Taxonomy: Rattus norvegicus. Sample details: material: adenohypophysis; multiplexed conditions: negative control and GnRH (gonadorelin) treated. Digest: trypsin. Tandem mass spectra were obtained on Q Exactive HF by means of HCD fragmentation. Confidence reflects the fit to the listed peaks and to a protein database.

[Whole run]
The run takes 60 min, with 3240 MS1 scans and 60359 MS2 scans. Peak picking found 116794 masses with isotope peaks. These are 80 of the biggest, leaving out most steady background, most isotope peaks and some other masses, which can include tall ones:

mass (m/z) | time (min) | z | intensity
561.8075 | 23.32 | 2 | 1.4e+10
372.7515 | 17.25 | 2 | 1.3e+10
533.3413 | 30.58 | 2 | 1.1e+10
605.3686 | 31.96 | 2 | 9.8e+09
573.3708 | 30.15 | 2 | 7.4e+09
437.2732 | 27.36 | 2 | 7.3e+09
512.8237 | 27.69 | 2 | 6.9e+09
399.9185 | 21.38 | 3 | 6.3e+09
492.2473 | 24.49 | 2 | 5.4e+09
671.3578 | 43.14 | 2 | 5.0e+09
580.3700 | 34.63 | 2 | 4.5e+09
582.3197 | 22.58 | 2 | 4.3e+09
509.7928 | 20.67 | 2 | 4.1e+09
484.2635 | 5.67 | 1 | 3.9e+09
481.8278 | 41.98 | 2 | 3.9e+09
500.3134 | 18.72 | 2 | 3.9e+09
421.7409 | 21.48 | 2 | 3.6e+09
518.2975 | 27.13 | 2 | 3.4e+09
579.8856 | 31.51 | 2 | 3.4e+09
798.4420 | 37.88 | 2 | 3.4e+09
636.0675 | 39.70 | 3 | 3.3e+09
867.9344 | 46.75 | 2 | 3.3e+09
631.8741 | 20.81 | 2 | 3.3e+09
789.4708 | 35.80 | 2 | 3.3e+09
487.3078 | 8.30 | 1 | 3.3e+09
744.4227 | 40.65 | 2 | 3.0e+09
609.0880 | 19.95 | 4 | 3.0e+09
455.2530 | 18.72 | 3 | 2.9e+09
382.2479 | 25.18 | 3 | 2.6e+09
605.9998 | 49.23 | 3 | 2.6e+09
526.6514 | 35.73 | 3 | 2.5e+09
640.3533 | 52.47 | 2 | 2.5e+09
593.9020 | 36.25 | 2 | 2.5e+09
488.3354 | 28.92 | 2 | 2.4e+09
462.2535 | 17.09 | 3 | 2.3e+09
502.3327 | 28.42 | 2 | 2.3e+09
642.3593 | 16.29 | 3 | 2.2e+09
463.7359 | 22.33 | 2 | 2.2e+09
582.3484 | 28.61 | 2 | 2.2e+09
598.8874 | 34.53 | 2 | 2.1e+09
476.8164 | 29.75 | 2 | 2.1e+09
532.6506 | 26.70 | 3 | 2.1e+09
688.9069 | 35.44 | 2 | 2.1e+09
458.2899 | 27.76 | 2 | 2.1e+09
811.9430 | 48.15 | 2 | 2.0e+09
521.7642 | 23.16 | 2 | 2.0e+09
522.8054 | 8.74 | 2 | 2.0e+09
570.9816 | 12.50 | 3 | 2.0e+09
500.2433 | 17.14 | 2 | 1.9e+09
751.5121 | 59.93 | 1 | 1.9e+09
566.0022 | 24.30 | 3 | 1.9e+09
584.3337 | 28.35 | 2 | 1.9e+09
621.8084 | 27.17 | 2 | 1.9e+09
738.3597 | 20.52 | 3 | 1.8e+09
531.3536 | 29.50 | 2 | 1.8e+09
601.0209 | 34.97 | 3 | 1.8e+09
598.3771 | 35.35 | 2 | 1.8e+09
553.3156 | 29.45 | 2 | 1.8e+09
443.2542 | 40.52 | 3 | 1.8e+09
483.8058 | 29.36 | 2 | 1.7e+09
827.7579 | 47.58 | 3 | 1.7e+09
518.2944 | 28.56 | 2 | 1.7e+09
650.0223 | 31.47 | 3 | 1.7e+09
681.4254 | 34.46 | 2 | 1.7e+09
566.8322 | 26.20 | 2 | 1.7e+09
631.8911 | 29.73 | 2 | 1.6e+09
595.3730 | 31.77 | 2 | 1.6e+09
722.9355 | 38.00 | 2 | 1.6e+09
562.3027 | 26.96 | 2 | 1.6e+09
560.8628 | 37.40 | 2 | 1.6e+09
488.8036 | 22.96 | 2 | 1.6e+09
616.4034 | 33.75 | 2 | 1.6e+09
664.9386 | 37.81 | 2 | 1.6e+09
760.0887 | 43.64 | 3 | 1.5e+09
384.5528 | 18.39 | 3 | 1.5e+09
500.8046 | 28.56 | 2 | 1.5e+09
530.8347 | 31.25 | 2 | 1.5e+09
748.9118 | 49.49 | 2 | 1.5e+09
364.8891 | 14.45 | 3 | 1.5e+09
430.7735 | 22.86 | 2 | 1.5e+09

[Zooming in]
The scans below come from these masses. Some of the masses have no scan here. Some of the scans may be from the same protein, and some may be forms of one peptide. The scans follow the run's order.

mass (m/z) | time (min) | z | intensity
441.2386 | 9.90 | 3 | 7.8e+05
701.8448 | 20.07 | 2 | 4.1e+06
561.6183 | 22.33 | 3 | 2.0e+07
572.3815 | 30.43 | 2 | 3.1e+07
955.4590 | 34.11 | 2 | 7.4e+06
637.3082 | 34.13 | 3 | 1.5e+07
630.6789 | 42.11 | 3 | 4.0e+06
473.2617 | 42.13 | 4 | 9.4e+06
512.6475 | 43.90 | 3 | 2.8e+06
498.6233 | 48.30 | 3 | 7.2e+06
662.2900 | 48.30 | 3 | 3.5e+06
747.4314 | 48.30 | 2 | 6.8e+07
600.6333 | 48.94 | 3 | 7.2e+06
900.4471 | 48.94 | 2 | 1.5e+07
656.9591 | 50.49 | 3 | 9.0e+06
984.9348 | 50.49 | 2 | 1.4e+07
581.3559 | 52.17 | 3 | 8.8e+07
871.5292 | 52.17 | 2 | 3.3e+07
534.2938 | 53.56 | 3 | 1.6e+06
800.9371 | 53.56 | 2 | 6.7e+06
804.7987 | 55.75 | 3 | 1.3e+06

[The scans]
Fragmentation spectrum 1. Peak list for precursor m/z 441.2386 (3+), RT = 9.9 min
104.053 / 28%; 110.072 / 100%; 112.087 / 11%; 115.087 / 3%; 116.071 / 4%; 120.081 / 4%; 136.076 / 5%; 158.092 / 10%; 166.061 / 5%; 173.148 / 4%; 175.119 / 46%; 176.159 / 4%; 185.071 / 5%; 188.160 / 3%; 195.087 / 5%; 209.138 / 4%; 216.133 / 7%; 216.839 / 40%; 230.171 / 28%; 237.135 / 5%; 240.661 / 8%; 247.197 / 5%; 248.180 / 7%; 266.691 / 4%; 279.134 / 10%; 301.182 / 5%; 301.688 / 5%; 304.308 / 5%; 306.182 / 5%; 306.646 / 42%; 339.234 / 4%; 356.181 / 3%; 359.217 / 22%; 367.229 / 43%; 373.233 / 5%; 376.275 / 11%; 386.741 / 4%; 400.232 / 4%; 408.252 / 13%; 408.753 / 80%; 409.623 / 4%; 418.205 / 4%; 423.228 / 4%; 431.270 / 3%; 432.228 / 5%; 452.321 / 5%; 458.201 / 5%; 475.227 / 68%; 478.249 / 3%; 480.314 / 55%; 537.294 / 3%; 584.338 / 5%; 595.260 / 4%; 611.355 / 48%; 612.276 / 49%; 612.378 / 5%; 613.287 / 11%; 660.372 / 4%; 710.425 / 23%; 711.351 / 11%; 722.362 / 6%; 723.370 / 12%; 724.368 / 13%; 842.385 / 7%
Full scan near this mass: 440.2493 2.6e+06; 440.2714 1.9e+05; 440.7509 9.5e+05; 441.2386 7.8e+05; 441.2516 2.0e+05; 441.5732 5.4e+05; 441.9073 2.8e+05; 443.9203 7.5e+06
Likeliest peptide: (tmt)-HLMVHGNER
Posterior probability: 0.99
Also possible: n/a
Protein: Clathrin coat assembly protein AP180 (Snap91, Q05140)
Ions assigned: y1 at 175.119, y3 at 418.205, y4 at 475.227, y5^2 at 306.646, y6 at 711.351, y6^2 at 356.181, b1 at 367.229, b2 at 480.314, b2^2 at 240.661, b3 at 611.355, b3^2 at 306.182, b4 at 710.425, y1-NH3 at 158.092, y4-NH3 at 458.201, y5-NH3 at 595.260, a1 at 339.234, a2 at 452.321, internal HG at 195.087, internal VH-CO at 209.138, internal VH at 237.135, imm(M) at 104.053, imm(H) at 110.072, imm(R-NH3) at 112.087, tag ion at 230.171

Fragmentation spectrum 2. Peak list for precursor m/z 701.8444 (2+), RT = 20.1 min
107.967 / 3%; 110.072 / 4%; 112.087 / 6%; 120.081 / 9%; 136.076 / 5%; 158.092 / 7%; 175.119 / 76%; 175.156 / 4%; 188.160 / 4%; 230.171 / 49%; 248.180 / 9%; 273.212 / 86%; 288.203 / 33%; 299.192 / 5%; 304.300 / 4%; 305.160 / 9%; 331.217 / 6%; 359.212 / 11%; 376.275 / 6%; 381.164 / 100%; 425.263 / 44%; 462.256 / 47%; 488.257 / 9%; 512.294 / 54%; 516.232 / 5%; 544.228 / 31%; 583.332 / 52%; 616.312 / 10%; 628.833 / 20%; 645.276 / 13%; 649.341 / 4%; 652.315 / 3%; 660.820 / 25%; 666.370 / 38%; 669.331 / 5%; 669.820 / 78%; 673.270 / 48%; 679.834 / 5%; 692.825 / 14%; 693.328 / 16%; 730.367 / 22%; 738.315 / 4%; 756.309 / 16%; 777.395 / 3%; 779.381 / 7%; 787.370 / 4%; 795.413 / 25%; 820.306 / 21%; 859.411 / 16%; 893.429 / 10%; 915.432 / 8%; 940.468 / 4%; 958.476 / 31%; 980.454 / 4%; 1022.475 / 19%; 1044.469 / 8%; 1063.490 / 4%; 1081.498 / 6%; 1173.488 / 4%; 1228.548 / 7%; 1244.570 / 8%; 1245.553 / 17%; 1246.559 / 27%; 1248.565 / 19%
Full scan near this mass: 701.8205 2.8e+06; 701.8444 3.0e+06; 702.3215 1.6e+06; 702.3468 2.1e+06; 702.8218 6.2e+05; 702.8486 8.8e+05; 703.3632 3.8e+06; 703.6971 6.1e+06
Likeliest peptide: (tmt)-EEQYNSTFR
Posterior probability: 0.99
Also possible: n/a
Protein: Ig gamma-2B chain C region (Igh-1a, P20761)
Ions assigned: y1 at 175.119, y6 at 787.370, y7 at 915.432, y8 at 1044.469, b1 at 359.212, b2 at 488.257, b3 at 616.312, b4 at 779.381, b5 at 893.429, b6 at 980.454, b7 at 1081.498, b8 at 1228.548, y1-NH3 at 158.092, y2-NH3 at 305.160, b7-H2O at 1063.490, a1 at 331.217, p-NH3^2 at 693.328, imm(R-NH3) at 112.087, imm(F) at 120.081, imm(Y) at 136.076, tag ion at 230.171

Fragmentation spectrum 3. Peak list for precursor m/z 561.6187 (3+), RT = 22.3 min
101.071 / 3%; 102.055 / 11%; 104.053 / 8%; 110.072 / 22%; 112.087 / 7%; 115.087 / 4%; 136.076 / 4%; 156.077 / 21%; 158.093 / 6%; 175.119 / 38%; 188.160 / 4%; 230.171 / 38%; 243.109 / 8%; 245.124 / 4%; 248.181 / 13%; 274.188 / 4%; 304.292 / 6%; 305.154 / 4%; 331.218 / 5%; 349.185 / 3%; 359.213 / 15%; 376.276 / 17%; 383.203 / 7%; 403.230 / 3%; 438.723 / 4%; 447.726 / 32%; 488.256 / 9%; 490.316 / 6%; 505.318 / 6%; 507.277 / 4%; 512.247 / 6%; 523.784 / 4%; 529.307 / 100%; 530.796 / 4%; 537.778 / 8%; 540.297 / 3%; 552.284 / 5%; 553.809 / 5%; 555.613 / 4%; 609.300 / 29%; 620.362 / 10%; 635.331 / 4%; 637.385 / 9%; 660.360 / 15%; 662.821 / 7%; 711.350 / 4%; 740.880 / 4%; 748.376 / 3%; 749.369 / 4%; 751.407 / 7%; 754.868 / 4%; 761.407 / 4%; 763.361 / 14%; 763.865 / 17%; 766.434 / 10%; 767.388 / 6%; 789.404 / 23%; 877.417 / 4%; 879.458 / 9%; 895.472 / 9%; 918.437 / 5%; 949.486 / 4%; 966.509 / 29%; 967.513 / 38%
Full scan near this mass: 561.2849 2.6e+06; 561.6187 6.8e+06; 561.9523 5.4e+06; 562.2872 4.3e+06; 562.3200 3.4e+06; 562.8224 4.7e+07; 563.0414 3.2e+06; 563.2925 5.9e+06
Likeliest peptide: (tmt)-ELGMEERPYSSR
Posterior probability: 0.99
Also possible: n/a
Protein: ADP-ribosylhydrolase ARH3 (Adprs, F7FP45)
Ions assigned: y1 at 175.119, y3 at 349.185, y4 at 512.247, y5 at 609.300, y5^2 at 305.154, y6^2 at 383.203, y7^2 at 447.726, y11^2 at 662.821, b1 at 359.213, b4 at 660.360, b5 at 789.404, b6 at 918.437, b7^2 at 537.778, b10^2 at 711.350, b11^2 at 754.868, y1-NH3 at 158.093, y2-NH3 at 245.124, y6-NH3 at 748.376, y7-NH3 at 877.417, y7-H2O^2 at 438.723, a1 at 331.218, a5 at 761.407, p-H2O^3 at 555.613, imm(E) at 102.055, imm(M) at 104.053, imm(R-NH3) at 112.087, imm(Y) at 136.076, tag ion at 230.171

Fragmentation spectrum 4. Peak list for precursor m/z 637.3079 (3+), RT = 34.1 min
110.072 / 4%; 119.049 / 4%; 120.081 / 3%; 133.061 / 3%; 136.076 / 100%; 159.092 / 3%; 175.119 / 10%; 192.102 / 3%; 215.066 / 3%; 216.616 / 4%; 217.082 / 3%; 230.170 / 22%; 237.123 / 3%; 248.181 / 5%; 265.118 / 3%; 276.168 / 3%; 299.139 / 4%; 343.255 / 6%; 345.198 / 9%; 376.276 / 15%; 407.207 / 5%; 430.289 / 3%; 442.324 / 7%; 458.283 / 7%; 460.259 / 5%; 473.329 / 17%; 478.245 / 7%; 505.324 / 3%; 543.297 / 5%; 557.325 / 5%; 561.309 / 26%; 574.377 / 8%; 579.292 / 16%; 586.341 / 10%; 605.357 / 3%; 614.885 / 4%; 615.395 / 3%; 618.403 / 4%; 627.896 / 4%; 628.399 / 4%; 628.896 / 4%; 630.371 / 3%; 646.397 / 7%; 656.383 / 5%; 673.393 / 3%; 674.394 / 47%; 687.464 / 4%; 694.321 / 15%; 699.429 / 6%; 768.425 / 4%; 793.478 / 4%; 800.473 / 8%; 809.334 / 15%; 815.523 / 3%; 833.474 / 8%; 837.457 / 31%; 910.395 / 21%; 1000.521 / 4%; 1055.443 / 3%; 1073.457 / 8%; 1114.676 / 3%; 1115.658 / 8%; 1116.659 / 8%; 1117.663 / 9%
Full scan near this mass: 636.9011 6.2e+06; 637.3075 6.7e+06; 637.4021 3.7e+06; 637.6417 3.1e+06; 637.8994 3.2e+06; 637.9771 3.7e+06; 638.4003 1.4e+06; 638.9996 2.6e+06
Likeliest peptide: (tmt)-TETLYYTDDTAMTR
Posterior probability: 0.99
Also possible: n/a
Protein: ADP-ribosylhydrolase ARH3 (Adprs, F7FP45)
Ions assigned: y1 at 175.119, y2 at 276.168, y3 at 407.207, y4 at 478.245, y5 at 579.292, y6 at 694.321, y8 at 910.395, y9 at 1073.457, b2 at 460.259, b3 at 561.309, b4 at 674.394, b5 at 837.457, b6 at 1000.521, y9-H2O at 1055.443, b3-H2O at 543.297, b4-H2O at 656.383, a4 at 646.397, internal TD at 217.082, internal YT-CO at 237.123, internal YT at 265.118, imm(Y) at 136.076, tag ion at 230.170
Probably co-isolated: (tmt)-DLQITPK(tmt) (2+), giving y1 at 376.276, b2 at 458.283, y2 at 473.329, y3 at 574.377, b3 at 586.341, y4 at 687.464, b4 at 699.429, b5 at 800.473, y5 at 815.523

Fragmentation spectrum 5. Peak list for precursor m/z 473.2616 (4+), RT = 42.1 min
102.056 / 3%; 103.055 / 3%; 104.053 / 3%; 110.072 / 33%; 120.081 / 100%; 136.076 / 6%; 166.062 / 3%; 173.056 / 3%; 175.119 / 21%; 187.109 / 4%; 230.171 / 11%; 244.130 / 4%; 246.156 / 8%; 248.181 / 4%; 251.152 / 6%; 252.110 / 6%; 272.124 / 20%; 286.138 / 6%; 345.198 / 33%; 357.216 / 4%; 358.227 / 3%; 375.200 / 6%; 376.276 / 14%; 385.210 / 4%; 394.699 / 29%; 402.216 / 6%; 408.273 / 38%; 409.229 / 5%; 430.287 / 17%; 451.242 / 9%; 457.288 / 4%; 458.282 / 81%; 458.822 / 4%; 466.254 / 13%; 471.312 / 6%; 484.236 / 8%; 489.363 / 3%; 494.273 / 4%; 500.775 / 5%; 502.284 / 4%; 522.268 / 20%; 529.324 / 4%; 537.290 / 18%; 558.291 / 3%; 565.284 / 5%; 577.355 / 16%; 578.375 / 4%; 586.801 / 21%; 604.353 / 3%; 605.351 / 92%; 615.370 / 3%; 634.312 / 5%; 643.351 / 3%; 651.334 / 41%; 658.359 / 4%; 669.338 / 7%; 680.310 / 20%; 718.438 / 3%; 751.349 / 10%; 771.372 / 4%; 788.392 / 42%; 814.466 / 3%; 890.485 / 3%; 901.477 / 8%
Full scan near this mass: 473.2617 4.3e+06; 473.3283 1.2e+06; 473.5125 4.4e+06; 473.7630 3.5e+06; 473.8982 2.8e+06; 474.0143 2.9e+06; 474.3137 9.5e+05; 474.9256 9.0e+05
Likeliest peptide: (tmt)-DLFIGDVIHNAGPHR
Posterior probability: 0.99
Also possible: n/a
Protein: Hexosyltransferase (B3gnt2, A6JQ57)
Ions assigned: y1 at 175.119, y3 at 409.229, y4 at 466.254, y5 at 537.290, y6 at 651.334, y7 at 788.392, y7^2 at 394.699, y8 at 901.477, y8^2 at 451.242, y9^2 at 500.775, y10^2 at 558.291, y11^2 at 586.801, b1 at 345.198, b2 at 458.282, b3 at 605.351, b4 at 718.438, b6 at 890.485, y6-NH3 at 634.312, y7-NH3 at 771.372, a2 at 430.287, a3 at 577.355, internal GD at 173.056, internal IH at 251.152, internal HN at 252.110, internal GDV at 272.124, internal IGD at 286.138, internal IGDV at 385.210, imm(H) at 110.072, imm(F) at 120.081, tag ion at 230.171
Probably co-isolated: (tmt)-GDYDAFFEAR (3+), giving y2 at 246.156, y3 at 375.200, y4 at 522.268, b3 at 565.284, y5 at 669.338, b4 at 680.310, b5 at 751.349

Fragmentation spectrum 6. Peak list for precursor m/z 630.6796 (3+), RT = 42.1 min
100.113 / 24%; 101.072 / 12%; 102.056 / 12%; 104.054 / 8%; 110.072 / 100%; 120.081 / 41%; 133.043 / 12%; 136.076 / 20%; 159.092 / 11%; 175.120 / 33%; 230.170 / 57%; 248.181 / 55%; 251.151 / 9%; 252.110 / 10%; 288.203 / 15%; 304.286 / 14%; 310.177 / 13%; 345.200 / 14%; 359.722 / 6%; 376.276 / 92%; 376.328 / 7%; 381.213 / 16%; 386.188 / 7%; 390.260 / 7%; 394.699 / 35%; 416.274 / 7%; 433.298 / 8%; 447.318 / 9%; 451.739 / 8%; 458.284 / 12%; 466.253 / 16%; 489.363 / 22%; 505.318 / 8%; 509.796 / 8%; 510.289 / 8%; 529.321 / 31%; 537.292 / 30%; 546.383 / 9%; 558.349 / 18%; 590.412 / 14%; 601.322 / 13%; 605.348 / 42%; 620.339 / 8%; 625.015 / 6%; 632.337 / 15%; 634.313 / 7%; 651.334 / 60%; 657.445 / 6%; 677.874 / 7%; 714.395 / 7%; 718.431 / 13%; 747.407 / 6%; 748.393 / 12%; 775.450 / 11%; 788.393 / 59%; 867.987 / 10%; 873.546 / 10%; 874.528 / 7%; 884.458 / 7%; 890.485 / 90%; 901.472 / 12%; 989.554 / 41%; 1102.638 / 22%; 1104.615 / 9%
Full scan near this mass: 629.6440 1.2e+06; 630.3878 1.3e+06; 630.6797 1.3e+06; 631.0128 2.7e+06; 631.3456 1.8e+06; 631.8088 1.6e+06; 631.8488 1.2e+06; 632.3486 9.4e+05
Same neutral mass as scan 5, in a different charge state and at about the same time. The peaks in common include that scan's b6, y1, y4, y5, y6, y7, y7^2 and y8.
Likeliest peptide: (tmt)-DLFIGDVIHNAGPHR
Posterior probability: 0.99
Also possible: n/a
Protein: Hexosyltransferase (B3gnt2, A6JQ57)
Ions assigned: y1 at 175.120, y4 at 466.253, y5 at 537.292, y6 at 651.334, y7 at 788.393, y7^2 at 394.699, y8 at 901.472, b1 at 345.200, b2 at 458.284, b3 at 605.348, b4 at 718.431, b5 at 775.450, b6 at 890.485, b7 at 989.554, b8 at 1102.638, y6-NH3 at 634.313, y7-NH3^2 at 386.188, y8-NH3 at 884.458, internal IH at 251.151, internal HN at 252.110, imm(H) at 110.072, imm(F) at 120.081, tag ion at 230.170

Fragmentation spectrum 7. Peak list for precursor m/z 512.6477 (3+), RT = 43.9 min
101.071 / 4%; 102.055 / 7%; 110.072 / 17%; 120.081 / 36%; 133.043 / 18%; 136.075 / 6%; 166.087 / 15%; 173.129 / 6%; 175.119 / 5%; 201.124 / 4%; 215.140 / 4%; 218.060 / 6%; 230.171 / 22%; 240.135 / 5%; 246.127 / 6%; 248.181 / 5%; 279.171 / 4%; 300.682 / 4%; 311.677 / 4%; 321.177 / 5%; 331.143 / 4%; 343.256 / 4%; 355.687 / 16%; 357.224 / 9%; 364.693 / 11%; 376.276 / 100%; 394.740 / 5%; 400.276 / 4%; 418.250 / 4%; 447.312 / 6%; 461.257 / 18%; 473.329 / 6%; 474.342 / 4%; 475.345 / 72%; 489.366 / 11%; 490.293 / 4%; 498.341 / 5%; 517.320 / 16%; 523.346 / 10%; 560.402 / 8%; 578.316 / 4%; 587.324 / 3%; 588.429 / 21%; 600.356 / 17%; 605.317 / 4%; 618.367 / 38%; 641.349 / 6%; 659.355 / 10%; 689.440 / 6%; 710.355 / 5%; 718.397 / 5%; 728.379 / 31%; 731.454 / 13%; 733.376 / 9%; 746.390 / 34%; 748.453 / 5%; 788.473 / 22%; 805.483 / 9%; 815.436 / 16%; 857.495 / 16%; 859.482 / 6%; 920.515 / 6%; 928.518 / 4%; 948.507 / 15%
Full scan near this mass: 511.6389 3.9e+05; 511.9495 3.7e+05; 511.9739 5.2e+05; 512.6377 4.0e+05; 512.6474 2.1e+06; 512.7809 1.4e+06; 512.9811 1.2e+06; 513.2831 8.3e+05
Likeliest peptide: (tmt)-STVTLGC(cam)LVK(tmt)
Posterior probability: 0.99
Also possible: n/a
Protein: Ig gamma-2B chain C region (Igh-1a, P20761)
Ions assigned: y1 at 376.276, y2 at 475.345, y3 at 588.429, y5 at 805.483, b2 at 418.250, b3 at 517.320, b4 at 618.367, b5 at 731.454, b6 at 788.473, b7 at 948.507, b4-H2O at 600.356, a7 at 920.515, internal TV-CO at 173.129, internal TV at 201.124, internal TL at 215.140, internal GC(cam) at 218.060, internal LGC(cam) at 331.143, imm(C(cam)) at 133.043, tag ion at 230.171

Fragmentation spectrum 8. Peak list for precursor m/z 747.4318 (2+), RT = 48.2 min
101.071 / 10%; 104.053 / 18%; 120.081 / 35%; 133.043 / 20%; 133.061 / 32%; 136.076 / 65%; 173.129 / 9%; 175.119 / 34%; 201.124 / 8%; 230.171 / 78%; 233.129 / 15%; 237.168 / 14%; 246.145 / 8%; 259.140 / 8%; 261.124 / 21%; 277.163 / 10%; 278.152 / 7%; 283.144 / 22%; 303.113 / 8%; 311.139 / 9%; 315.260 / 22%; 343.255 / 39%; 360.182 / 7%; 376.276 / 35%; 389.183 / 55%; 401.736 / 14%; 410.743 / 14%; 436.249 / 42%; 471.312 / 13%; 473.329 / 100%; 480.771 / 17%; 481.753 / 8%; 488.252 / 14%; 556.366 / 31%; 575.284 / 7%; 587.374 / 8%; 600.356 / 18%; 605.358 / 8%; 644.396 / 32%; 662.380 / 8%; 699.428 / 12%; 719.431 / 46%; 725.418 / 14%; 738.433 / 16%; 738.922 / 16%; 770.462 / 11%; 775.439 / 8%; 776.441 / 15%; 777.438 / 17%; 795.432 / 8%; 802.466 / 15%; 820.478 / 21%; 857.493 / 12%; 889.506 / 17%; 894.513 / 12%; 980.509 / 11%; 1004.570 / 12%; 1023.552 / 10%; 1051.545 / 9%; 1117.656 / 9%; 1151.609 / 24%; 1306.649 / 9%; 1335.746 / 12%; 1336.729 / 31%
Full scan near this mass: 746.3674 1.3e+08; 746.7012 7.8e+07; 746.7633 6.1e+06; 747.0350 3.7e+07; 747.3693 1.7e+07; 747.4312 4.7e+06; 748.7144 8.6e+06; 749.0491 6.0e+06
Likeliest peptide: (tmt)-LQEVASFITTR
Posterior probability: 0.99
Also possible: n/a
Protein: Thiamine-triphosphatase (Thtpa, Q8CGV7)
Ions assigned: y1 at 175.119, y7 at 795.432, y8 at 894.513, y9 at 1023.552, y10 at 1151.609, b1 at 343.255, b2 at 471.312, b3 at 600.356, b4 at 699.428, b5 at 770.462, b6 at 857.493, b7 at 1004.570, b8 at 1117.656, y2-NH3 at 259.140, y3-NH3 at 360.182, y7-H2O at 777.438, a1 at 315.260, p-H2O^2 at 738.433, p-NH3^2 at 738.922, imm(Q) at 101.071, imm(F) at 120.081, tag ion at 230.171

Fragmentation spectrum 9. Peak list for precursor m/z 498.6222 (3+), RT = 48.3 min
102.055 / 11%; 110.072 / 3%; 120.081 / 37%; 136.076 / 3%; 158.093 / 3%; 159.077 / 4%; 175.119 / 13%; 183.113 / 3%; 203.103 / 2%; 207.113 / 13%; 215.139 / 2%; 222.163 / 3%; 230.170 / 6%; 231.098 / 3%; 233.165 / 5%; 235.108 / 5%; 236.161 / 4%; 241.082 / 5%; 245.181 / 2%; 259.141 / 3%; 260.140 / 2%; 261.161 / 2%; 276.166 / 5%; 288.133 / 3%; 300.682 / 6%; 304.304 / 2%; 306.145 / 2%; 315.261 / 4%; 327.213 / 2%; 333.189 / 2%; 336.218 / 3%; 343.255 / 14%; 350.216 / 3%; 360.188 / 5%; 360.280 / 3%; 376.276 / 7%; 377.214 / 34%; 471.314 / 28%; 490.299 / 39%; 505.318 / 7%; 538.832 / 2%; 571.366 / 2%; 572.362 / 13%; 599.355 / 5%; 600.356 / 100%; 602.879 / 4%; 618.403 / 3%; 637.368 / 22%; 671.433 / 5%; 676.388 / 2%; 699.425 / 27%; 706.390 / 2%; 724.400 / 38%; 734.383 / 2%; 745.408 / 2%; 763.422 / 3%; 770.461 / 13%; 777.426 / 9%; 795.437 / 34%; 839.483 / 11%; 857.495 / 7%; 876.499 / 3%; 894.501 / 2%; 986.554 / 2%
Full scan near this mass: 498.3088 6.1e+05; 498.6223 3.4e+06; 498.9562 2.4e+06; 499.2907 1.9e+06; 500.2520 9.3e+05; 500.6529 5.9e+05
Same neutral mass as scan 8, at another charge and at about the same time. The peaks in common include that scan's b2, b3, b4, b5, b6, y1, y7 and y8.
Likeliest peptide: (tmt)-LQEVASFITTR
Posterior probability: 0.99
Also possible: n/a
Protein: Thiamine-triphosphatase (Thtpa, Q8CGV7)
Ions assigned: y1 at 175.119, y2 at 276.166, y3 at 377.214, y4 at 490.299, y5 at 637.368, y6 at 724.400, y7 at 795.437, y8 at 894.501, b1 at 343.255, b2 at 471.314, b3 at 600.356, b4 at 699.425, b5 at 770.461, b6 at 857.495, y1-NH3 at 158.093, y2-NH3 at 259.141, y3-NH3 at 360.188, y6-H2O at 706.390, y7-H2O at 777.426, y8-H2O at 876.499, b6-H2O at 839.483, b7-H2O at 986.554, a1 at 315.261, a3 at 572.362, a4 at 671.433, internal AS at 159.077, internal TT at 203.103, internal SF-CO at 207.113, internal IT at 215.139, internal FI-CO at 233.165, internal SF at 235.108, internal FI at 261.161, internal ASF-H2O at 288.133, internal ASF at 306.145, imm(E) at 102.055, imm(F) at 120.081, tag ion at 230.170

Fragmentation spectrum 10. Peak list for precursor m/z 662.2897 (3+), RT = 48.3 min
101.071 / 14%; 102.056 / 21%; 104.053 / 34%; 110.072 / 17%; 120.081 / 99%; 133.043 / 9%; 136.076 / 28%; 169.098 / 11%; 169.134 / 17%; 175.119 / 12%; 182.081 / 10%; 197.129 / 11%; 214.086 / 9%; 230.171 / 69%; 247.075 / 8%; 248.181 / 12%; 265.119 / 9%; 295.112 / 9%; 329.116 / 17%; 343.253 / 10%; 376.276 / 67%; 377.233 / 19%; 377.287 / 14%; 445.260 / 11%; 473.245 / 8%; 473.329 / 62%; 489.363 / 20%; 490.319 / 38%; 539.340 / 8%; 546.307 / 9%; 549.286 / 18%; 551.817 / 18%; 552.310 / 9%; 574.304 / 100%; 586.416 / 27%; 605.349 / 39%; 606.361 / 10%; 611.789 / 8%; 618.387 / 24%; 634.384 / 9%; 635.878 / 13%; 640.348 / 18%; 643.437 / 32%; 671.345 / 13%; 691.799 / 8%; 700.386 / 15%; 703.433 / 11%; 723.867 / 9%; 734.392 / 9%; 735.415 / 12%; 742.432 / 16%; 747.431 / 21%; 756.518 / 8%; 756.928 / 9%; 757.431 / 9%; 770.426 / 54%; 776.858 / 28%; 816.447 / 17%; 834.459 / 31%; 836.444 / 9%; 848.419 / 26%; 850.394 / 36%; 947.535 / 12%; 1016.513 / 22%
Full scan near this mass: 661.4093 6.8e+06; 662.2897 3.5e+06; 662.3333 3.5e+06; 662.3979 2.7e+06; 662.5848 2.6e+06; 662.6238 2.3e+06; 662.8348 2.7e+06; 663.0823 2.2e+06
Likeliest peptide: (tmt)-NTEPVMDSDGSFFM(ox)Y
Posterior probability: 0.50
Also possible: (tmt)-NTEPVM(ox)DSDGSFFMY (confidence 0.15); other (confidence 0.35)
Protein: Ig gamma-2B chain C region (Igh-1a, P20761), if the peptide is right
Ions assigned (best match): y1 at 182.081, y2 at 329.116, b2 at 445.260, b3 at 574.304, b5 at 770.426, y2-CH4SO at 265.119, a3 at 546.307, a5 at 742.432, imm(E) at 102.056, imm(M) at 104.053, imm(F) at 120.081, imm(Y) at 136.076, tag ion at 230.171

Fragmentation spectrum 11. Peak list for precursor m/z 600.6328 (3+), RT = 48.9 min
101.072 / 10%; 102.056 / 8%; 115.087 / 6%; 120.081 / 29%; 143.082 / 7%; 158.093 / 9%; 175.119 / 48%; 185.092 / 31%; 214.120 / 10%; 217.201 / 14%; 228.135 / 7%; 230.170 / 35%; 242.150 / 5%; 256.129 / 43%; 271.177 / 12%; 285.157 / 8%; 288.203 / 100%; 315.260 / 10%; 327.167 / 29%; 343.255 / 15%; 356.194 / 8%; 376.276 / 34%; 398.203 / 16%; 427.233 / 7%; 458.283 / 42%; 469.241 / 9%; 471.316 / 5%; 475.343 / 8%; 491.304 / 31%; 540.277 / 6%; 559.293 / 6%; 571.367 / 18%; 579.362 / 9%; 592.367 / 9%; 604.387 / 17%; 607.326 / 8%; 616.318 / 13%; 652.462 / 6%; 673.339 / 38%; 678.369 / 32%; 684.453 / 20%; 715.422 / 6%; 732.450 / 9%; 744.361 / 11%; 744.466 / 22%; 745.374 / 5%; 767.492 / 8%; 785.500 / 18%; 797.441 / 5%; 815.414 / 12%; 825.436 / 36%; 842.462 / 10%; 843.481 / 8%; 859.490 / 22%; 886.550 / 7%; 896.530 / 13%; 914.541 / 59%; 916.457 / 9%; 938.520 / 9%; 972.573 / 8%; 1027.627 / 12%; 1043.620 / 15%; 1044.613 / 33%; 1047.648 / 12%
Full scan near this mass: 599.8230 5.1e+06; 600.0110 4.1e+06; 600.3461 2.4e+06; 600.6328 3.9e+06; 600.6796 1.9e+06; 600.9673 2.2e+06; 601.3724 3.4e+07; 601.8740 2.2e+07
Likeliest peptide: (ac)-AAAAAAAAAAMTAAGGGGAGAAR
Posterior probability: 0.99
Also possible: n/a
Protein: ADP-ribosylhydrolase ARH3 (Adprs, F7FP45)
Ions assigned: y1 at 175.119, y7 at 559.293, y8 at 616.318, y9 at 673.339, y11 at 815.414, y12 at 916.457, b2 at 185.092, b3 at 256.129, b4 at 327.167, b5 at 398.203, b6 at 469.241, b7 at 540.277, y1-NH3 at 158.093, a3 at 228.135, internal AAA at 214.120, internal AAAA at 285.157
Probably co-isolated: (tmt)-IDILTELR (2+), giving y2 at 288.203, b2 at 458.283, b3 at 571.367, b4 at 684.453, y6 at 744.466, b5 at 785.500, y7 at 859.490, b6 at 914.541, b7 at 1027.627

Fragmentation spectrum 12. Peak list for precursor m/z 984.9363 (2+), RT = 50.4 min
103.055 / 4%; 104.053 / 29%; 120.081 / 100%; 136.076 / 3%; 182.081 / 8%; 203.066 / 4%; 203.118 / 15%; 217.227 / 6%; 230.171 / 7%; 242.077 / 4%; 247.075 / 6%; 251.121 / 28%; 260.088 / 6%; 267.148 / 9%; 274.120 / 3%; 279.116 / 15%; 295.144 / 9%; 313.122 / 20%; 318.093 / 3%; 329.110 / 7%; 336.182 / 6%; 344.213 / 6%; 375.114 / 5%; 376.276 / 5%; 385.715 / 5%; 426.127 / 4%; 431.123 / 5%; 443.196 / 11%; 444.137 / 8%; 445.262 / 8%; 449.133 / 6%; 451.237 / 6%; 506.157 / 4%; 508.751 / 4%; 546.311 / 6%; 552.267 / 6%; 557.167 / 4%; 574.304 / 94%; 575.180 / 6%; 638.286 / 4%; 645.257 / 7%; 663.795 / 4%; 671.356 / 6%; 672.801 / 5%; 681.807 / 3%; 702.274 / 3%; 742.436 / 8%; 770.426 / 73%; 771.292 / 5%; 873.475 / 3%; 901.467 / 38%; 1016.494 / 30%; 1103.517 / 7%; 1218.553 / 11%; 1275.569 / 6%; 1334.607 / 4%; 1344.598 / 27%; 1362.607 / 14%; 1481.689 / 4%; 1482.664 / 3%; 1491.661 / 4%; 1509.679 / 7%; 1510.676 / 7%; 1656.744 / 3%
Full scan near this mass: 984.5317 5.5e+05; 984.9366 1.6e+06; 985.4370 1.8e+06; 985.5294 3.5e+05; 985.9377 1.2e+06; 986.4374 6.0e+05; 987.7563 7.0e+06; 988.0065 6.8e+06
Likeliest peptide: (tmt)-NTEPVMDSDGSFFMY
Posterior probability: 0.99
Also possible: n/a
Protein: Ig gamma-2B chain C region (Igh-1a, P20761)
Ions assigned: y1 at 182.081, y2 at 313.122, b1 at 344.213, b2 at 445.262, b3 at 574.304, b4 at 671.356, b5 at 770.426, b6 at 901.467, b7 at 1016.494, b8 at 1103.517, b9 at 1218.553, b10 at 1275.569, b11 at 1362.607, b12 at 1509.679, b13 at 1656.744, b11-H2O at 1344.598, b12-H2O at 1491.661, a3 at 546.311, a5 at 742.436, a6 at 873.475, a11 at 1334.607, a12 at 1481.689, internal DS at 203.066, internal SDG-H2O at 242.077, internal MD at 247.075, internal FM-CO at 251.121, internal SDG at 260.088, internal FF-CO at 267.148, internal FM at 279.116, internal FF at 295.144, internal DSD at 318.093, internal DSDG at 375.114, internal PVMD at 443.196, internal MDSD at 449.133, internal PVMDSD at 645.257, imm(M) at 104.053, imm(F) at 120.081, imm(Y) at 136.076, tag ion at 230.171, b12 M+1 at 1510.676

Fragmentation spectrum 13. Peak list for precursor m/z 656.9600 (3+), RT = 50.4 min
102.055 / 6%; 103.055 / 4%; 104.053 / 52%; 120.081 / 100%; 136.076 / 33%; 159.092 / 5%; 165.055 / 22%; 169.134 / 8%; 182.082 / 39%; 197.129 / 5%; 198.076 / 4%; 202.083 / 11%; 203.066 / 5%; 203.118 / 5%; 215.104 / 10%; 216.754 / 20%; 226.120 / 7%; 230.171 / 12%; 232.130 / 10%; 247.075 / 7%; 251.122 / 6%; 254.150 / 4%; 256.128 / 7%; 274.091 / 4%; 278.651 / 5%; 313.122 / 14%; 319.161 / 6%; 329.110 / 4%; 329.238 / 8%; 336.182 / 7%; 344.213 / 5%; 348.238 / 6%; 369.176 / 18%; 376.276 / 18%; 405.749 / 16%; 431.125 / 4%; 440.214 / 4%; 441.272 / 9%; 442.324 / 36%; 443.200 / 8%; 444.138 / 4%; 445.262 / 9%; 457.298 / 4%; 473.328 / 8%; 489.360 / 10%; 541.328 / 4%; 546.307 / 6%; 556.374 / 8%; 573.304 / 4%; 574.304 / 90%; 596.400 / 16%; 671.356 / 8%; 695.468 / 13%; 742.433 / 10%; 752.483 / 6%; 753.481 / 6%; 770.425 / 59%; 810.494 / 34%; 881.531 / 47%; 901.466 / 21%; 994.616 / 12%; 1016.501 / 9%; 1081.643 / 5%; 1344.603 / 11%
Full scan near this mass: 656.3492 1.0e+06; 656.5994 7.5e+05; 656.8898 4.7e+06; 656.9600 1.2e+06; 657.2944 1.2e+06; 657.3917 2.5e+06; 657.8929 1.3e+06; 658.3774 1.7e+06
The same neutral mass as scan 12, at another charge and at about the same time. The peaks in common include that scan's b2, b3, b4, b5, b6, b7, y1 and y2.
Likeliest peptide: (tmt)-NTEPVMDSDGSFFMY
Posterior probability: 0.99
Also possible: n/a
Protein: Ig gamma-2B chain C region (Igh-1a, P20761)
Ions assigned: y1 at 182.082, y2 at 313.122, b1 at 344.213, b2 at 445.262, b3 at 574.304, b4 at 671.356, b5 at 770.425, b6 at 901.466, b7 at 1016.501, b11-H2O at 1344.603, a3 at 546.307, a5 at 742.433, internal PV-CO at 169.134, internal PV at 197.129, internal DS at 203.066, internal MD at 247.075, internal PVMD at 443.200, imm(E) at 102.055, imm(M) at 104.053, imm(F) at 120.081, imm(Y) at 136.076, tag ion at 230.171

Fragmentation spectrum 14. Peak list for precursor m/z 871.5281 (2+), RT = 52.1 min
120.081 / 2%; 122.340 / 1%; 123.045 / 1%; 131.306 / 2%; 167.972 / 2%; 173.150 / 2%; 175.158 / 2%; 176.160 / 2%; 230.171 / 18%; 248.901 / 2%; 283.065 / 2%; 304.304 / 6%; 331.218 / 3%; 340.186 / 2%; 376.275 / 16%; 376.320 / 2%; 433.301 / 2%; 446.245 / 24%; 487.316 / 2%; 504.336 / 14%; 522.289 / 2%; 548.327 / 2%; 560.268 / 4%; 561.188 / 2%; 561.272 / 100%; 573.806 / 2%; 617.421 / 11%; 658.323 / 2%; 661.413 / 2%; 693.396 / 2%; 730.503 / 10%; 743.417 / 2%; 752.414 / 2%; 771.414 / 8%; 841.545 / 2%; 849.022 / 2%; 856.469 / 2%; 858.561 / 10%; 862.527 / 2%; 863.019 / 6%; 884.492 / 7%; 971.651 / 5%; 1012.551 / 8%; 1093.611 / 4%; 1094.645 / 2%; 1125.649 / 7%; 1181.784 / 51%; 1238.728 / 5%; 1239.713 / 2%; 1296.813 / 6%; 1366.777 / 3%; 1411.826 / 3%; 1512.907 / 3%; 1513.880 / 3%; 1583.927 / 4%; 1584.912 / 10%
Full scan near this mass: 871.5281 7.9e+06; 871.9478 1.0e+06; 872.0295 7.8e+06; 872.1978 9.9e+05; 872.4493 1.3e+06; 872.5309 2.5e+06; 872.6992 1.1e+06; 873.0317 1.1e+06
Likeliest peptide: (tmt)-TDDPLLQLLQK(tmt)
Posterior probability: 0.99
Also possible: n/a
Protein: m7GpppX diphosphatase (Dcps, Q8K4F7)
Ions assigned: y1 at 376.275, y2 at 504.336, y3 at 617.421, y4 at 730.503, y5 at 858.561, y6 at 971.651, y8 at 1181.784, y9 at 1296.813, y10 at 1411.826, b1 at 331.218, b2 at 446.245, b3 at 561.272, b4 at 658.323, b5 at 771.414, b6 at 884.492, b7 at 1012.551, b8 at 1125.649, b9 at 1238.728, b10 at 1366.777, y5-NH3 at 841.545, a5 at 743.417, p-H2O^2 at 862.527, p-NH3^2 at 863.019, tag ion at 230.171

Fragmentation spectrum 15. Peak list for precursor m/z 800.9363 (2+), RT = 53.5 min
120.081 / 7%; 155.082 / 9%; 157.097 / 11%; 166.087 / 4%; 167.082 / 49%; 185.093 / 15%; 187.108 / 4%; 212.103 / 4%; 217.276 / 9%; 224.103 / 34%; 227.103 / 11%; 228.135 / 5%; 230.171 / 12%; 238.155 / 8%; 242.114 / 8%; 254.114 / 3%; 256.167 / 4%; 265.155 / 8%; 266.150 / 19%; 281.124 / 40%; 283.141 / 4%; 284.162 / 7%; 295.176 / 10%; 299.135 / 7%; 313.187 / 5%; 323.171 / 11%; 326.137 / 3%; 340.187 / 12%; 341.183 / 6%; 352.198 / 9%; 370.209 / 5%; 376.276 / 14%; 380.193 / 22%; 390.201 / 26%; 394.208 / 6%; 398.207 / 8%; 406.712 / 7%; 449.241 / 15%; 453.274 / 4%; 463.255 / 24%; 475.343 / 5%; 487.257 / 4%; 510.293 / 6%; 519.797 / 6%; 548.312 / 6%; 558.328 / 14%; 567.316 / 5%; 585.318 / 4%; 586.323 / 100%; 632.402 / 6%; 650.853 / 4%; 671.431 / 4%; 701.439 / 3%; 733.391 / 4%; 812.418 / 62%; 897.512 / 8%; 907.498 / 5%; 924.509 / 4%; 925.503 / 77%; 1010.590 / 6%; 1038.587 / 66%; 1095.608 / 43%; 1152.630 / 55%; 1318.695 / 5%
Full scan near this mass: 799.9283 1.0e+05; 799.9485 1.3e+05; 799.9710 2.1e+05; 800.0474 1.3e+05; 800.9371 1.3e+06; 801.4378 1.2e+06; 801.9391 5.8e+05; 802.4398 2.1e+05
Likeliest peptide: (tmt)-C(cam)PVPELLGGPSVF
Posterior probability: 0.99
Also possible: n/a
Protein: Ig gamma-2B chain C region (Igh-1a, P20761)
Ions assigned: y1 at 166.087, y2 at 265.155, y4 at 449.241, b1 at 390.201, b2 at 487.257, b3 at 586.323, b5 at 812.418, b6 at 925.503, b7 at 1038.587, b8 at 1095.608, b9 at 1152.630, b6-H2O at 907.498, b11-H2O at 1318.695, a3 at 558.328, a6 at 897.512, a7 at 1010.590, internal GP at 155.082, internal PS-CO at 157.097, internal PS-H2O at 167.082, internal PS at 185.093, internal SV at 187.108, internal GGP at 212.103, internal GPS-H2O at 224.103, internal PE at 227.103, internal LGG at 228.135, internal GPS at 242.114, internal PSV-H2O at 266.150, internal PSV at 284.162, internal GGPS at 299.135, internal PEL at 340.187, internal GPSV at 341.183, internal PELL at 453.274, internal PELLG at 510.293, internal PELLGG at 567.316, imm(F) at 120.081, tag ion at 230.171

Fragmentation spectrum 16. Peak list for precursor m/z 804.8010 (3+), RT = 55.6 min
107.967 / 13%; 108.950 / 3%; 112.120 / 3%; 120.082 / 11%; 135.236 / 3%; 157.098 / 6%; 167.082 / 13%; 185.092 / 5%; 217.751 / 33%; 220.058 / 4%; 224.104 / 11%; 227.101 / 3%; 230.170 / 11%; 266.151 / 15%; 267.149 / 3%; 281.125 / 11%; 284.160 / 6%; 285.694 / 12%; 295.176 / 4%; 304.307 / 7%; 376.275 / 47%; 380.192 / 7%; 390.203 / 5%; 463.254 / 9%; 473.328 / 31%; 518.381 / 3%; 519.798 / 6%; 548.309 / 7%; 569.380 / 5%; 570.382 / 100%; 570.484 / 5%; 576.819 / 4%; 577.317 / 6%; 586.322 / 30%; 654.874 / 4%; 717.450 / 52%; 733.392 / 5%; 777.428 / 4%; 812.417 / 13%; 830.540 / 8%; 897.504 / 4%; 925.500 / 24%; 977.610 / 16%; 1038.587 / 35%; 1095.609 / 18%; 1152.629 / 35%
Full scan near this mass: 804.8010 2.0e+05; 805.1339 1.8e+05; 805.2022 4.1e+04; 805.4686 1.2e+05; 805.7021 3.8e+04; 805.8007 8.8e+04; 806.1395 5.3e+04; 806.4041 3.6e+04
Relative to scan 15, this peptide measures about 811.52 Da heavier. Shared peaks include that scan's b1, b3, b5, b6, b7, b8 and b9. Shifted by that mass: scan 15's y1 to 977.610 (y6 here).
Likeliest peptide: (tmt)-C(cam)PVPELLGGPSVFIFPPK(tmt)
Posterior probability: 0.99
Also possible: n/a
Protein: Ig gamma-2B chain C region (Igh-1a, P20761)
Ions assigned: y1 at 376.275, y2 at 473.328, y3 at 570.382, y3^2 at 285.694, y4 at 717.450, y5 at 830.540, y6 at 977.610, b1 at 390.203, b3 at 586.322, b5 at 812.417, b6 at 925.500, b7 at 1038.587, b8 at 1095.609, b9 at 1152.629, a6 at 897.504, internal PS-CO at 157.098, internal PS-H2O at 167.082, internal PS at 185.092, internal PE at 227.101, internal PSV-H2O at 266.151, internal PSV at 284.160, imm(F) at 120.082, tag ion at 230.170

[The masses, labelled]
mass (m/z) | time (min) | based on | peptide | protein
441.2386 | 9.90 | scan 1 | (tmt)-HLMVHGNER | Snap91
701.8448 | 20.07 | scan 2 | (tmt)-EEQYNSTFR | Igh-1a
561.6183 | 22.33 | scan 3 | (tmt)-ELGMEERPYSSR | Adprs
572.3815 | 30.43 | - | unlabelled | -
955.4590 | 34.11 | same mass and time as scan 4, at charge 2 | (tmt)-TETLYYTDDTAMTR | Adprs
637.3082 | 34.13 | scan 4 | (tmt)-TETLYYTDDTAMTR | Adprs
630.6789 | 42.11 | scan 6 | (tmt)-DLFIGDVIHNAGPHR | B3gnt2
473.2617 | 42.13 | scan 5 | (tmt)-DLFIGDVIHNAGPHR | B3gnt2
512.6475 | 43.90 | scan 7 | (tmt)-STVTLGC(cam)LVK(tmt) | Igh-1a
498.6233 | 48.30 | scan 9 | (tmt)-LQEVASFITTR | Thtpa
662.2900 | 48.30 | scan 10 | (tmt)-NTEPVMDSDGSFFM(ox)Y (uncertain) | Igh-1a, if the peptide is right
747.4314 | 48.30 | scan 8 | (tmt)-LQEVASFITTR | Thtpa
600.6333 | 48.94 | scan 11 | (ac)-AAAAAAAAAAMTAAGGGGAGAAR | Adprs
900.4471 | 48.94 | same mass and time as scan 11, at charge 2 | (ac)-AAAAAAAAAAMTAAGGGGAGAAR | Adprs
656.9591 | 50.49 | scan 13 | (tmt)-NTEPVMDSDGSFFMY | Igh-1a
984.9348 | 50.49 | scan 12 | (tmt)-NTEPVMDSDGSFFMY | Igh-1a
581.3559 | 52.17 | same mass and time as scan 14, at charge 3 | (tmt)-TDDPLLQLLQK(tmt) | Dcps
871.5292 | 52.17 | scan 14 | (tmt)-TDDPLLQLLQK(tmt) | Dcps
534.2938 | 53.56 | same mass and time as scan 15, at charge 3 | (tmt)-C(cam)PVPELLGGPSVF | Igh-1a
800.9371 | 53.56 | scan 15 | (tmt)-C(cam)PVPELLGGPSVF | Igh-1a
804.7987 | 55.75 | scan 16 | (tmt)-C(cam)PVPELLGGPSVFIFPPK(tmt) | Igh-1a

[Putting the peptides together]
- Scans 2, 7, 12, 13, 15 and 16: 5 peptides of Ig gamma-2B chain C region (Igh-1a, P20761). These scans cover residues 21-30, 115-132, 179-187 and 279-293 of its 333 residues. Scan 10 may belong here too.
- Scans 3, 4 and 11: 3 peptides of ADP-ribosylhydrolase ARH3 (Adprs, F7FP45). These scans cover residues 2-24, 76-89 and 240-251 of its 370 residues.